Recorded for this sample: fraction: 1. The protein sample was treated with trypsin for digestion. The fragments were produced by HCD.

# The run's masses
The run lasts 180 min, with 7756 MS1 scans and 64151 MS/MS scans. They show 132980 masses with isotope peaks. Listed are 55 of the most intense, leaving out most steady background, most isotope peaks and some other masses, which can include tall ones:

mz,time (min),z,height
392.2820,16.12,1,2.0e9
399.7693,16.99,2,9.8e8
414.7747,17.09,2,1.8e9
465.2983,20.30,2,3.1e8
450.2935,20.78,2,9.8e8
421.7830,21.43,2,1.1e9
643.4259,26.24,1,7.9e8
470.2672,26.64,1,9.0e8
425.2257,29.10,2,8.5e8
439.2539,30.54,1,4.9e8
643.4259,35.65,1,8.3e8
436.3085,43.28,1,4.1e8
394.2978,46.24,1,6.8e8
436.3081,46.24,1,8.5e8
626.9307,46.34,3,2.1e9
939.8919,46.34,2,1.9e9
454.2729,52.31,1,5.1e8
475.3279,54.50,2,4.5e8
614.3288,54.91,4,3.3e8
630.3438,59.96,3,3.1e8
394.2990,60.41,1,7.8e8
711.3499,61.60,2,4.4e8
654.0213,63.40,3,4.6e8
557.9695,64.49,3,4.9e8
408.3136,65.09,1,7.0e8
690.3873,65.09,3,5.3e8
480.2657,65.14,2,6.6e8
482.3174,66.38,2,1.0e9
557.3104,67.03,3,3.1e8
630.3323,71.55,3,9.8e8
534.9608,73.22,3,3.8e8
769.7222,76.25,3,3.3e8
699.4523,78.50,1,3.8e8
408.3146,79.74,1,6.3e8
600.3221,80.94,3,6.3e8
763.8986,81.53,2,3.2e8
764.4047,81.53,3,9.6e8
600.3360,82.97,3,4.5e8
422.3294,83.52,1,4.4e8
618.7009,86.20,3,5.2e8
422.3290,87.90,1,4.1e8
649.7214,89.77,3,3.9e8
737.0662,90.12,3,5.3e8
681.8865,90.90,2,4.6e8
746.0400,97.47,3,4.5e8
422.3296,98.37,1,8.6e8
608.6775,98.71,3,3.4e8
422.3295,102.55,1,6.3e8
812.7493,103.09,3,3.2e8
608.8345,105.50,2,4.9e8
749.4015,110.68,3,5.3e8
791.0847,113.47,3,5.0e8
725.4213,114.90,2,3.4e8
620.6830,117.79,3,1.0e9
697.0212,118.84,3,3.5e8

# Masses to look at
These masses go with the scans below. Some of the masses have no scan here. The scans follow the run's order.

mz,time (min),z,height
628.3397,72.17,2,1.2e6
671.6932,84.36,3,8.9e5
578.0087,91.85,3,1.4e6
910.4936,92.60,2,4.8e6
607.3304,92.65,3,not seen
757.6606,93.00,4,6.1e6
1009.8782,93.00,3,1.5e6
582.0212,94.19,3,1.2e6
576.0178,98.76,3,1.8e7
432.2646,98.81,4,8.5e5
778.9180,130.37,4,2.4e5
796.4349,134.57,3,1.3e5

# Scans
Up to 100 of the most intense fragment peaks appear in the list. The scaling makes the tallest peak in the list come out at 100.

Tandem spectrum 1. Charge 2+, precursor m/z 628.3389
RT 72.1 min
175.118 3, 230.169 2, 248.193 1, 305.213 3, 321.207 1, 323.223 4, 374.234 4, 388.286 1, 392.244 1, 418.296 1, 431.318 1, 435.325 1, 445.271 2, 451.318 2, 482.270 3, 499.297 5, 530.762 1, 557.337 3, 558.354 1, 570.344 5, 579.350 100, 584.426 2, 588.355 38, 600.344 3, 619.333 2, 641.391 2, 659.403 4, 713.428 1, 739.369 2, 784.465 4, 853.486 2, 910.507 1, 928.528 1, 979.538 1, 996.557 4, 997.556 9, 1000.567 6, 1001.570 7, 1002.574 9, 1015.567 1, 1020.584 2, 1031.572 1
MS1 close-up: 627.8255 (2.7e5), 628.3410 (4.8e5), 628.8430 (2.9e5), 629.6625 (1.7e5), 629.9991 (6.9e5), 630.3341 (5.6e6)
ID: [TMTpro]-S[Phospho]AITPGGLR 90%
Peak identities:
  175.118 y1
  305.213 intact tag
  445.271 b2-H3PO4
  482.270 y5-NH3
  499.297 y5
  558.354 b3-H3PO4
  579.350 precursor-H3PO4 2+
  600.344 y6
  619.333 precursor-H2O 2+
  659.403 b4-H3PO4
  713.428 y7
  739.369 b4-H2O
  784.465 y8

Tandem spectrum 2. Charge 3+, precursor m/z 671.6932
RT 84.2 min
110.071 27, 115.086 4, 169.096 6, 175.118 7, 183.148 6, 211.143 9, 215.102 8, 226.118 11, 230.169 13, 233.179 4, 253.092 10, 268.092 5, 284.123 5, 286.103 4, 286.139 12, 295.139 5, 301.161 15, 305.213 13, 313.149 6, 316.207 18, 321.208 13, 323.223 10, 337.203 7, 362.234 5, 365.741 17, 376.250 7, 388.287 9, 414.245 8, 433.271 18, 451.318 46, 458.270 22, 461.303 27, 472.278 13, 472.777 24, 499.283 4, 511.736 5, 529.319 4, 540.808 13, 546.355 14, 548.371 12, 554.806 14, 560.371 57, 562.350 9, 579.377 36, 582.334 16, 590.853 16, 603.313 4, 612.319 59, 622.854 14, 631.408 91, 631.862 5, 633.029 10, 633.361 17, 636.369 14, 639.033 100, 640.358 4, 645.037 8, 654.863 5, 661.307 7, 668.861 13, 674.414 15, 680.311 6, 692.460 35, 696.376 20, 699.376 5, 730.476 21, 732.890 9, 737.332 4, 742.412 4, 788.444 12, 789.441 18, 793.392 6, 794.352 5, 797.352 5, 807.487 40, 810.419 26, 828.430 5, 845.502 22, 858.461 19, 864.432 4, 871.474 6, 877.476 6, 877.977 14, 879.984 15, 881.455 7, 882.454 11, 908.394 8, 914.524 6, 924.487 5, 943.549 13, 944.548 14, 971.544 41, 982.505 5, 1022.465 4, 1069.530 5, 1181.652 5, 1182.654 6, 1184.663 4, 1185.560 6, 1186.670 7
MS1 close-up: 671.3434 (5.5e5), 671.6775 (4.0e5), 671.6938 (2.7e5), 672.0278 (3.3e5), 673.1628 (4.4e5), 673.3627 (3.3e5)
ID: [TMTpro]-QLQDS[Phospho]LHDLQK[TMTpro] 99%
Peak identities:
  110.071 imm(H)
  305.213 intact tag
  433.271 b1
  451.318 y1
  472.777 y5 2+
  529.319 y6 2+
  546.355 b2
  554.806 b7-H3PO4 2+
  562.350 y2-NH3
  579.377 y2
  612.319 b8-H3PO4 2+
  639.033 precursor-H3PO4 3+
  661.307 b8 2+
  668.861 b9-H3PO4 2+
  674.414 b3
  692.460 y3
  732.890 b10-H3PO4 2+
  789.441 b4
  807.487 y4
  858.461 b5-H3PO4
  944.548 y5
  971.544 b6-H3PO4
  1069.530 b6

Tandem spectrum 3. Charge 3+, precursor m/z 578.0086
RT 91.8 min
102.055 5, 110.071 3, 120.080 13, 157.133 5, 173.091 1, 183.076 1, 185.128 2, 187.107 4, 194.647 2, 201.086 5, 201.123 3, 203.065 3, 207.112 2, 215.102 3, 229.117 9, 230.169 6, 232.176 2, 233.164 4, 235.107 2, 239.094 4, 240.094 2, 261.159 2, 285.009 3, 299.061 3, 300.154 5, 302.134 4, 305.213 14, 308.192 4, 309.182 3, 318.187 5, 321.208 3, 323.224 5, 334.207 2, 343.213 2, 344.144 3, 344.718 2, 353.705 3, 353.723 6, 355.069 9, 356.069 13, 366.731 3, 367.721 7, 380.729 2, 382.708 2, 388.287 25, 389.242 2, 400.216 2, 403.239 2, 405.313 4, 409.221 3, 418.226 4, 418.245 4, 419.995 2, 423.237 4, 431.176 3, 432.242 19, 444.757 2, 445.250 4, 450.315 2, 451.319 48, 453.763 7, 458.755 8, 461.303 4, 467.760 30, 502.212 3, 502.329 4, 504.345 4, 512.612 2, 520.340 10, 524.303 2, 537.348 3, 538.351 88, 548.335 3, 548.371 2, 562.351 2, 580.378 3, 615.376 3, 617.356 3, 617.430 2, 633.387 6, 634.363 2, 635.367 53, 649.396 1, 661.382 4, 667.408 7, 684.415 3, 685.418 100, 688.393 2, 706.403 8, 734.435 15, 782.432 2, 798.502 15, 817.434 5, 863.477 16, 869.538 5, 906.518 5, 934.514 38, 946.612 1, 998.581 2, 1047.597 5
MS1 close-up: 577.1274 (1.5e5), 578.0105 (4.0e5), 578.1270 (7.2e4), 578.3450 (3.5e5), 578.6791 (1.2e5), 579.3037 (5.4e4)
ID: K[TMTpro]SDVEAIFSK[TMTpro] 95%
Peak identities:
  102.055 imm(E)
  120.080 imm(F)
  157.133 int AI-CO
  173.091 int EA-CO
  183.076 int EA-H2O
  185.128 int AI
  187.107 int DV-CO
  201.086 int EA
  201.123 int VE-CO
  203.065 int SD
  207.112 int FS-CO
  215.102 int DV
  229.117 int VE
  233.164 int IF-CO
  235.107 int FS
  261.159 int IF
  300.154 int VEA
  302.134 int SDV
  305.213 intact tag
  309.182 b3-H2O 2+
  318.187 b3 2+
  334.207 y3-H2O 2+
  343.213 y3 2+
  344.144 int DVE
  367.721 b4 2+
  405.313 a1
  423.237 b5-H2O 2+
  431.176 int SDVE
  432.242 b5 2+
  451.319 y1
  458.755 b6-H2O 2+
  467.760 b6 2+
  502.329 b2-H2O
  520.340 b2
  524.303 b7 2+
  538.351 y2
  617.356 b3-H2O
  635.367 b3
  667.408 y3-H2O
  685.418 y3
  734.435 b4
  798.502 y4
  863.477 b5
  869.538 y5
  906.518 a6
  934.514 b6
  998.581 y6
  1047.597 b7

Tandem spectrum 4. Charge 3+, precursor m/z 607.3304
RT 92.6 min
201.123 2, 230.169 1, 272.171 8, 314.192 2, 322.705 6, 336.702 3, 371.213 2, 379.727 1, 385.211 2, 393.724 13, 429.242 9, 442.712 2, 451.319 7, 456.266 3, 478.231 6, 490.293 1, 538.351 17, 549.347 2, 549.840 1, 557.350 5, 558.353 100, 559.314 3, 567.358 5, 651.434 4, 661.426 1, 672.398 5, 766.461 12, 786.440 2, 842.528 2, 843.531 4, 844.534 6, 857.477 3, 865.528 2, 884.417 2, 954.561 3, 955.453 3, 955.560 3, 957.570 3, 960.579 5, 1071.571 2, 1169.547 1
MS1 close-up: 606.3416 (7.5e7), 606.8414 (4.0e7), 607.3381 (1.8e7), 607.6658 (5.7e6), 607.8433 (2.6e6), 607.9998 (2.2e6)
ID: [TMTpro]-GQS[Phospho]LNAVDISK[TMTpro] 98%
Peak identities:
  451.319 y1
  490.293 b2
  538.351 y2
  559.314 b3-H3PO4
  651.434 y3
  672.398 b4-H3PO4
  766.461 y4
  786.440 b5-H3PO4
  857.477 b6-H3PO4
  865.528 y5
  884.417 b5
  955.453 b6
  1071.571 b8-H3PO4
  1169.547 b8

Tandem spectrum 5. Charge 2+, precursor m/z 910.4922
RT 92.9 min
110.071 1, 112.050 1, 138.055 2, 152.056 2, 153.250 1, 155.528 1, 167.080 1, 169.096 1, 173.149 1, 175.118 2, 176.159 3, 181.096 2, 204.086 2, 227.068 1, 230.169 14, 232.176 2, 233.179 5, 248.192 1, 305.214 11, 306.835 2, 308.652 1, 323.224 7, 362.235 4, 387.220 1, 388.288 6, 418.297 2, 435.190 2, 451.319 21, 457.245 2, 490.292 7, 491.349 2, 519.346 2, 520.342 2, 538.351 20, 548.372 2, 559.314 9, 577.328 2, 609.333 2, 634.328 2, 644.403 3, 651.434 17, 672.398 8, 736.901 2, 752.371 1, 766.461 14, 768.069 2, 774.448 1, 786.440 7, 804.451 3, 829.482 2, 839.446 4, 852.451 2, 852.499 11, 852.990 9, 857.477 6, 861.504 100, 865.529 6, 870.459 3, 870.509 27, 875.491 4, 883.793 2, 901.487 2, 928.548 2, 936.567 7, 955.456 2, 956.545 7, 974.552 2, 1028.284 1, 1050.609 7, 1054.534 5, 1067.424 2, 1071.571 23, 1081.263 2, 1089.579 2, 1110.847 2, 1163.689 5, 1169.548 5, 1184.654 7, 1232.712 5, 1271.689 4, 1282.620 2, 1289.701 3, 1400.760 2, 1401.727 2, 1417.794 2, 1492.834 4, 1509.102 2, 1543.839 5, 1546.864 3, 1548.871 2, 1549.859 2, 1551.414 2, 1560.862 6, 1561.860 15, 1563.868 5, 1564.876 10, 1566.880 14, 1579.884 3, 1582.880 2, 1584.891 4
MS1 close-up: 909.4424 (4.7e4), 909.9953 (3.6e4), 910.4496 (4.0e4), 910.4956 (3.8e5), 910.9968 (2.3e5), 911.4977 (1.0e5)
Same neutral mass as scan 4, at another charge and at about the same time. The peaks in common include that scan's b2, b6, b8, y1, y2, y3, y4 and y5.
ID: [TMTpro]-GQS[Phospho]LNAVDISK[TMTpro] 98%
Peak identities:
  305.214 intact tag
  362.235 b1
  451.319 y1
  490.292 b2
  520.342 y2-H2O
  538.351 y2
  559.314 b3-H3PO4
  651.434 y3
  672.398 b4-H3PO4
  752.371 b4-H2O
  766.461 y4
  786.440 b5-H3PO4
  857.477 b6-H3PO4
  861.504 precursor-H3PO4 2+
  865.529 y5
  901.487 precursor-H2O 2+
  936.567 y6
  955.456 b6
  956.545 b7-H3PO4
  1050.609 y7
  1071.571 b8-H3PO4
  1163.689 y8
  1169.548 b8
  1184.654 b9-H3PO4
  1232.712 y9-H3PO4
  1271.689 b10-H3PO4

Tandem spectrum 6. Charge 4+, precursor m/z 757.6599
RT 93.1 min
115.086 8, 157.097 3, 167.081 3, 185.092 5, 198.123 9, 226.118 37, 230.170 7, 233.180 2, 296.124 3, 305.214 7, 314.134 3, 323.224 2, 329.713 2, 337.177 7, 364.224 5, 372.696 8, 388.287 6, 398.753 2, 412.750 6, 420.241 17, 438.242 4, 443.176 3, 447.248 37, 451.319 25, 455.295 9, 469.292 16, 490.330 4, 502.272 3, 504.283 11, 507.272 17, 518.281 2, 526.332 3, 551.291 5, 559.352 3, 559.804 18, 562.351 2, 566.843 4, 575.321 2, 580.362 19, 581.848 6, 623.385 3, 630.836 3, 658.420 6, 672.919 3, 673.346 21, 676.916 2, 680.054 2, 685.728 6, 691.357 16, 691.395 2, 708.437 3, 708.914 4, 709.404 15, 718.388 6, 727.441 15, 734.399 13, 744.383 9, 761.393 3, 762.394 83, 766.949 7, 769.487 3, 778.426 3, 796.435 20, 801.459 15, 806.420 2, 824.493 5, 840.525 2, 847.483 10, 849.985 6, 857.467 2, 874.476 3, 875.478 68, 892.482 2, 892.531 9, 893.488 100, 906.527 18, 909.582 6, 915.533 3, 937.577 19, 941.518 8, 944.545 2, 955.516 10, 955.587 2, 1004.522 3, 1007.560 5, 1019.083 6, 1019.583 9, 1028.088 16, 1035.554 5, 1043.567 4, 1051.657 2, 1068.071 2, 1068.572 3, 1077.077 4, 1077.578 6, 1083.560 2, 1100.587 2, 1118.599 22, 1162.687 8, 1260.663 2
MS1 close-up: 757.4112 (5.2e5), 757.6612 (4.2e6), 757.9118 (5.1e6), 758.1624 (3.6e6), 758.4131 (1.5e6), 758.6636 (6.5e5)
ID: [TMTpro]-DSPSAIPAGK[TMTpro]S[Phospho]PLPQPSEEK[TMTpro] 98%
Peak identities:
  157.097 int SP-CO
  167.081 int SP-H2O
  185.092 int SP
  198.123 int PQ-CO
  226.118 int PQ
  296.124 int PSE-H2O
  305.214 intact tag
  314.134 int PSE
  420.241 b1
  438.242 y5-H2O 2+
  443.176 int PSEE
  447.248 y5 2+
  451.319 y1
  490.330 int GK[TMTpro]
  502.272 y6-H2O 2+
  507.272 b2
  551.291 y7-NH3 2+
  559.804 y7 2+
  562.351 y2-H2O
  580.362 y2
  658.420 int PAGK[TMTpro]
  673.346 b4-H2O
  691.357 b4
  691.395 y3-H2O
  709.404 y3
  718.388 y14 3+
  734.399 a5
  744.383 b5-H2O
  762.394 b5
  766.949 b10 2+
  778.426 y4-H2O
  796.435 y4
  801.459 b11-H3PO4 2+
  847.483 a6
  849.985 b12-H3PO4 2+
  857.467 b6-H2O
  875.478 b6
  893.488 y5
  906.527 b13-H3PO4 2+
  915.533 y11-H3PO4 2+
  955.516 b13 2+
  1004.522 y6-NH3
  1019.083 b15-H3PO4 2+
  1019.583 b15-H3PO4 2+ isotope
  1028.088 y14-H3PO4 2+
  1043.567 b8
  1068.071 b15 2+
  1068.572 y14-NH3 2+
  1077.077 y14 2+
  1077.578 y14 2+ isotope
  1100.587 b9
  1118.599 y7

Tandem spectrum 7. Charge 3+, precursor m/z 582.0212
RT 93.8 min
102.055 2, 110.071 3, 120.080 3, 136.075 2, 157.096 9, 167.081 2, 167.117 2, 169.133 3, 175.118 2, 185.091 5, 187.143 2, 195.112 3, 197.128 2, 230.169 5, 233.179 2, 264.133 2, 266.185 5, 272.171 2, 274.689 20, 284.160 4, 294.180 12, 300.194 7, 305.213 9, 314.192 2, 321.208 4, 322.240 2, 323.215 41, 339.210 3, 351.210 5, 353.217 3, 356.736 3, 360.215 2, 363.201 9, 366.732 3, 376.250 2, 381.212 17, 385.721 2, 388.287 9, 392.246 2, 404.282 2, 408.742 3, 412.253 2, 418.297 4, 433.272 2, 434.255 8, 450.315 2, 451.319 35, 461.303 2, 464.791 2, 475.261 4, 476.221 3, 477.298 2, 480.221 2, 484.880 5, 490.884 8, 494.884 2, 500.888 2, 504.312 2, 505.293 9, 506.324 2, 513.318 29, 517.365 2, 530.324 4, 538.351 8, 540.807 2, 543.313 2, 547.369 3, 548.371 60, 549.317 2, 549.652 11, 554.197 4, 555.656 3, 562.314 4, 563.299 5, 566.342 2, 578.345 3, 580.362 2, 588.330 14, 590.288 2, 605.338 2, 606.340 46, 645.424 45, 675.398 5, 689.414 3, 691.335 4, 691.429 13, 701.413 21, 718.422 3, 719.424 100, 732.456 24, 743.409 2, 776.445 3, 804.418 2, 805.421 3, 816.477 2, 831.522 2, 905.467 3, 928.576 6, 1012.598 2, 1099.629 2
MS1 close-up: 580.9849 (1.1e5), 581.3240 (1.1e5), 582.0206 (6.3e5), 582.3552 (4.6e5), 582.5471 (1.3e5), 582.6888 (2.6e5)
ID: [TMTpro]-EATLPPVSPPK[TMTpro] 99%
Peak identities:
  102.055 imm(E)
  157.096 int SP-CO
  167.081 int SP-H2O
  167.117 int PP-CO
  169.133 int PV-CO
  185.091 int SP
  195.112 int PP
  197.128 int PV
  274.689 y2 2+
  284.160 int PVS
  294.180 int PPV
  305.213 intact tag
  323.215 y3 2+
  366.732 y4 2+
  381.212 int PPVS
  434.255 b1
  451.319 y1
  464.791 y6 2+
  477.298 a2
  504.312 y7-H2O 2+
  505.293 b2
  513.318 y7 2+
  548.371 y2
  578.345 a3
  588.330 b3-H2O
  606.340 b3
  645.424 y3
  691.429 a4
  701.413 b4-H2O
  719.424 b4
  732.456 y4
  816.477 b5
  831.522 y5
  928.576 y6
  1012.598 b7
  1099.629 b8

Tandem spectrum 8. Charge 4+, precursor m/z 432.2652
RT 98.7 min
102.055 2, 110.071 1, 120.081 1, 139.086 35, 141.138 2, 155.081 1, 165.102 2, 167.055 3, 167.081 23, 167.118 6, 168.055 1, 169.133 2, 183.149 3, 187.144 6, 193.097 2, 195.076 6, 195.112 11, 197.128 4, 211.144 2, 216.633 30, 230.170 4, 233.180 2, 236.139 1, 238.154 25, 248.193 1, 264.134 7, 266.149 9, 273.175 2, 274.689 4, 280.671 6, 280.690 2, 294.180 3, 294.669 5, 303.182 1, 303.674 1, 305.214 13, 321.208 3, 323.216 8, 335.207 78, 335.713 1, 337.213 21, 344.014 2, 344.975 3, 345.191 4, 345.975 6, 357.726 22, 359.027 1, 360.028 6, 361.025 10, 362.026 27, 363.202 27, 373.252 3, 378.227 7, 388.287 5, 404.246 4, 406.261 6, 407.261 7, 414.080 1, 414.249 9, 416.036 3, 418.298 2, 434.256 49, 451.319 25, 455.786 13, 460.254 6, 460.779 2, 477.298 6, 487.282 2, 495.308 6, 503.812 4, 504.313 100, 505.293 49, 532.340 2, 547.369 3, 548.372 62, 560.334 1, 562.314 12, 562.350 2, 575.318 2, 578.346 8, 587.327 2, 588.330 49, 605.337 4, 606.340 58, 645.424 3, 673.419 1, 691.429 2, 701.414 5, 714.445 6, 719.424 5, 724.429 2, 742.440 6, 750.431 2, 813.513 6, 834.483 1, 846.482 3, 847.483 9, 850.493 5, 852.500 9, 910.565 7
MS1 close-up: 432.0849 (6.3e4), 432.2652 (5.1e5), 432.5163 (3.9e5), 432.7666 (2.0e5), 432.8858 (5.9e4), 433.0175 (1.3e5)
Relative to scan 7, the neutral mass is about 18.01 Da lighter. Recurring here: that scan's b2, b3, b4, y1, y2, y2 2+, y3 and y3 2+. Shifted by that mass, divided by the ion's charge: scan 7's y4 to 714.445, y4 2+ to 357.726, y5 to 813.513, y6 to 910.565, y6 2+ to 455.786.
ID: [TMTpro]-EATLPPVS[Dehydrated]PPK[TMTpro] 90%
Peak identities:
  102.055 imm(E)
  139.086 int S[Dehydrated]P-CO
  167.081 int S[Dehydrated]P
  167.118 int PP-CO
  169.133 int PV-CO
  183.149 int LP-CO
  195.112 int PP
  197.128 int PV
  211.144 int LP
  264.134 int S[Dehydrated]PP
  266.149 int PVS[Dehydrated]
  274.689 y2 2+
  294.180 int PPV
  305.214 intact tag
  323.216 y3 2+
  357.726 y4 2+
  363.202 int PPVS[Dehydrated]
  406.261 a1
  407.261 y5 2+
  434.256 b1
  451.319 y1
  455.786 y6 2+
  460.254 int PPVS[Dehydrated]P
  477.298 a2
  487.282 b2-H2O
  495.308 y7-H2O 2+
  504.313 y7 2+
  505.293 b2
  548.372 y2
  578.346 a3
  588.330 b3-H2O
  606.340 b3
  645.424 y3
  691.429 a4
  701.414 b4-H2O
  714.445 y4
  719.424 b4
  813.513 y5
  910.565 y6

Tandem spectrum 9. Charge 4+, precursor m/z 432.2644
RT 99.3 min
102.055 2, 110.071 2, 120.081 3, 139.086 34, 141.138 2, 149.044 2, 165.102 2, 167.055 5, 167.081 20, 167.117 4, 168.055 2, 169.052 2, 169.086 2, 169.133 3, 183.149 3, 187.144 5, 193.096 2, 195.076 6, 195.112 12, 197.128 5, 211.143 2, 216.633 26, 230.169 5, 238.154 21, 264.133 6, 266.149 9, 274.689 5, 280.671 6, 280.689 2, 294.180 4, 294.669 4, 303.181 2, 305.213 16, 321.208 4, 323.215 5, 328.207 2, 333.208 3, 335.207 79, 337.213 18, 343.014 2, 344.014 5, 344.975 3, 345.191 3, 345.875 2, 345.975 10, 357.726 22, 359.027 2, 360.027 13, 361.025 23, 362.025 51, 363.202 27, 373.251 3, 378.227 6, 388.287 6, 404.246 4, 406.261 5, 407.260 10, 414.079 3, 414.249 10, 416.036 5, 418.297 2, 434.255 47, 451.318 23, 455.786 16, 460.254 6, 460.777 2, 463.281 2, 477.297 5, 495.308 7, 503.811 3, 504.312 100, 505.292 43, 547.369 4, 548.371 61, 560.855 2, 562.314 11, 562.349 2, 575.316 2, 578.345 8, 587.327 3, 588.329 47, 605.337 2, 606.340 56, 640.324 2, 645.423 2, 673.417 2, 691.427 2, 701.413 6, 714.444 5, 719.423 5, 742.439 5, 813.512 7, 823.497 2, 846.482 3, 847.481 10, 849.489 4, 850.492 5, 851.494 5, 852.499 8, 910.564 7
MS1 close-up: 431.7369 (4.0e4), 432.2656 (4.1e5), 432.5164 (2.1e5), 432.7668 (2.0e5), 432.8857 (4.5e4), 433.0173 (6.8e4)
Same precursor as scan 8. Shared peaks include that scan's y3 2+, y4, y4 2+, y5, y5 2+, y6, y6 2+ and y7 2+.
ID: [TMTpro]-EATLPPVS[Dehydrated]PPK[TMTpro] 90%
Peak identities:
  102.055 imm(E)
  139.086 int S[Dehydrated]P-CO
  167.081 int S[Dehydrated]P
  167.117 int PP-CO
  169.133 int PV-CO
  183.149 int LP-CO
  195.112 int PP
  197.128 int PV
  211.143 int LP
  264.133 int S[Dehydrated]PP
  266.149 int PVS[Dehydrated]
  274.689 y2 2+
  294.180 int PPV
  305.213 intact tag
  323.215 y3 2+
  357.726 y4 2+
  363.202 int PPVS[Dehydrated]
  406.261 a1
  407.260 y5 2+
  434.255 b1
  451.318 y1
  455.786 y6 2+
  460.254 int PPVS[Dehydrated]P
  477.297 a2
  495.308 y7-H2O 2+
  504.312 y7 2+
  505.292 b2
  548.371 y2
  560.855 y8 2+
  578.345 a3
  588.329 b3-H2O
  606.340 b3
  645.423 y3
  691.427 a4
  701.413 b4-H2O
  714.444 y4
  719.423 b4
  813.512 y5
  910.564 y6

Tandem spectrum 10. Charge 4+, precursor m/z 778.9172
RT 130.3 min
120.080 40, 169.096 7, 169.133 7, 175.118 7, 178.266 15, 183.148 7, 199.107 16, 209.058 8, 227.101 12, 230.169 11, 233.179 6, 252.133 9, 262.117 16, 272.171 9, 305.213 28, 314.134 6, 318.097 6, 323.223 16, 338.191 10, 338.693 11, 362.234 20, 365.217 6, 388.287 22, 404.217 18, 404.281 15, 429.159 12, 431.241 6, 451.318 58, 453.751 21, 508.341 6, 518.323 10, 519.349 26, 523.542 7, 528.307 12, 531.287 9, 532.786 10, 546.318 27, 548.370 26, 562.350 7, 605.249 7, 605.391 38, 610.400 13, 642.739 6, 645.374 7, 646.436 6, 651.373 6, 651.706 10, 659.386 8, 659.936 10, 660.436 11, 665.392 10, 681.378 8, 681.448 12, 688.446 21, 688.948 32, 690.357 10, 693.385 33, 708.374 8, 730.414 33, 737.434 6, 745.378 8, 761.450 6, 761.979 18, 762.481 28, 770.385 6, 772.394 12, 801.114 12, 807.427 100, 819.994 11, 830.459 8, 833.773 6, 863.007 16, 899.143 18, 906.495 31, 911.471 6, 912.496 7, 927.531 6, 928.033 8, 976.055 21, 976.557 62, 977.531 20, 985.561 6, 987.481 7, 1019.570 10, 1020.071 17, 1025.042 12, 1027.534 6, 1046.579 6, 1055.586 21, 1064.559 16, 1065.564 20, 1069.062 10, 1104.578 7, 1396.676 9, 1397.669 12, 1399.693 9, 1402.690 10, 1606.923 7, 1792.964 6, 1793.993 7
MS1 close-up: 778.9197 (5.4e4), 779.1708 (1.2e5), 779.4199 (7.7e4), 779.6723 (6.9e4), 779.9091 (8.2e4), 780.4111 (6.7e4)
ID: [TMTpro]-GPSFNVASPESDFGVS[Phospho]LK[TMTpro]GPK[TMTpro] 98%
Peak identities:
  120.080 imm(F)
  199.107 int PE-CO
  227.101 int PE
  262.117 int FN
  305.213 intact tag
  314.134 int SPE
  362.234 b1
  429.159 int PESD
  451.318 y1
  518.323 a3
  519.349 y4 2+
  528.307 b3-H2O
  546.318 b3
  548.370 y2
  605.391 y3
  610.400 y6-H3PO4 2+
  659.386 y6 2+
  659.936 y7-H3PO4 2+
  660.436 y7-H3PO4 2+ isotope
  665.392 a4
  688.446 y8-H3PO4 2+
  688.948 y8-H3PO4 2+ isotope
  693.385 b4
  737.434 y8 2+
  761.979 y9-H3PO4 2+
  762.481 y9-H3PO4 2+ isotope
  807.427 b5
  863.007 y11-H3PO4 2+
  906.495 b6
  927.531 y12-H3PO4 2+
  928.033 y12-H3PO4 2+ isotope
  976.055 y13-H3PO4 2+
  977.531 b7
  1019.570 y14-H3PO4 2+
  1020.071 y14-H3PO4 2+ isotope
  1025.042 y13 2+
  1064.559 b8
  1065.564 b8 isotope

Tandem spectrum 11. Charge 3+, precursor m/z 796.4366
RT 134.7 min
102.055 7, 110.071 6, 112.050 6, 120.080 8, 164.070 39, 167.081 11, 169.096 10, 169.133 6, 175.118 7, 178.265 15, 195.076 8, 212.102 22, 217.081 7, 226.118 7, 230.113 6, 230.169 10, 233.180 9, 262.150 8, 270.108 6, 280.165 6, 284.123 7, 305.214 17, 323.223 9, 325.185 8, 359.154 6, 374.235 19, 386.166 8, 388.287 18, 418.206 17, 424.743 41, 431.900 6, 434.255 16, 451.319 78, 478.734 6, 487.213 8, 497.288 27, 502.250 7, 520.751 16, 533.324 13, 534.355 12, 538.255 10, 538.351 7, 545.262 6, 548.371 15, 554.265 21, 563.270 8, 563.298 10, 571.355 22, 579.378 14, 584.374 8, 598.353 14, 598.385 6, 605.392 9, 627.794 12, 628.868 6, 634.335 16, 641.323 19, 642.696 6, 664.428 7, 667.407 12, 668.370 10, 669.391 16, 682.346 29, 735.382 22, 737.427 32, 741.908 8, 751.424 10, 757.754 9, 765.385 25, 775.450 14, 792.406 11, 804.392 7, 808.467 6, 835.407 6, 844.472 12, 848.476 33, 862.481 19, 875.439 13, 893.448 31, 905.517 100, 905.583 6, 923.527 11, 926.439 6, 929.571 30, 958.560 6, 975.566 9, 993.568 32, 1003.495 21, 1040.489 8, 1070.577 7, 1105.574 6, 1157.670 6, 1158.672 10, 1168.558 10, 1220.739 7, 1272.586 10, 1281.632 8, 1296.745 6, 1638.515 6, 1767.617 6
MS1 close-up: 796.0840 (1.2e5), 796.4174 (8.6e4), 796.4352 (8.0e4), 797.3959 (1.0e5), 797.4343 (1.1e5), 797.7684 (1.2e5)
ID: [TMTpro]-S[Phospho]PLTQEQLIPNLAM[Oxidation]K[TMTpro] 98%
Peak identities:
  102.055 imm(E)
  305.214 intact tag
  325.185 int IPN
  359.154 int TQE
  386.166 int QEQ
  451.319 y1
  487.213 int TQEQ
  497.288 y6 2+
  534.355 y2-CH4SO
  584.374 b3-H3PO4
  598.353 y2
  605.392 y3-CH4SO
  669.391 y3
  682.346 b3
  765.385 b4-H2O
  844.472 y12-H2O 2+
  893.448 b5-H2O
  929.571 y6-CH4SO
  993.568 y6
  1040.489 b6
  1070.577 b7-H3PO4
  1168.558 b7
  1281.632 b8
  1296.745 b9-H3PO4

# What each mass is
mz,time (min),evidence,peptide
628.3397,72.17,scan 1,[TMTpro]-S[Phospho]AITPGGLR
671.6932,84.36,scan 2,[TMTpro]-QLQDS[Phospho]LHDLQK[TMTpro]
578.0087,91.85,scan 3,K[TMTpro]SDVEAIFSK[TMTpro]
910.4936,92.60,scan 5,[TMTpro]-GQS[Phospho]LNAVDISK[TMTpro]
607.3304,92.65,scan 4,[TMTpro]-GQS[Phospho]LNAVDISK[TMTpro]
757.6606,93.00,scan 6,[TMTpro]-DSPSAIPAGK[TMTpro]S[Phospho]PLPQPSEEK[TMTpro]
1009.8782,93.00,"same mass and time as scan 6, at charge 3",[TMTpro]-DSPSAIPAGK[TMTpro]S[Phospho]PLPQPSEEK[TMTpro]
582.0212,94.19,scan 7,[TMTpro]-EATLPPVSPPK[TMTpro]
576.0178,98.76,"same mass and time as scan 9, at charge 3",[TMTpro]-EATLPPVS[Dehydrated]PPK[TMTpro]
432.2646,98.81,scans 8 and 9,[TMTpro]-EATLPPVS[Dehydrated]PPK[TMTpro]
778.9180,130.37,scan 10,[TMTpro]-GPSFNVASPESDFGVS[Phospho]LK[TMTpro]GPK[TMTpro]
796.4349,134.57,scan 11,[TMTpro]-S[Phospho]PLTQEQLIPNLAM[Oxidation]K[TMTpro]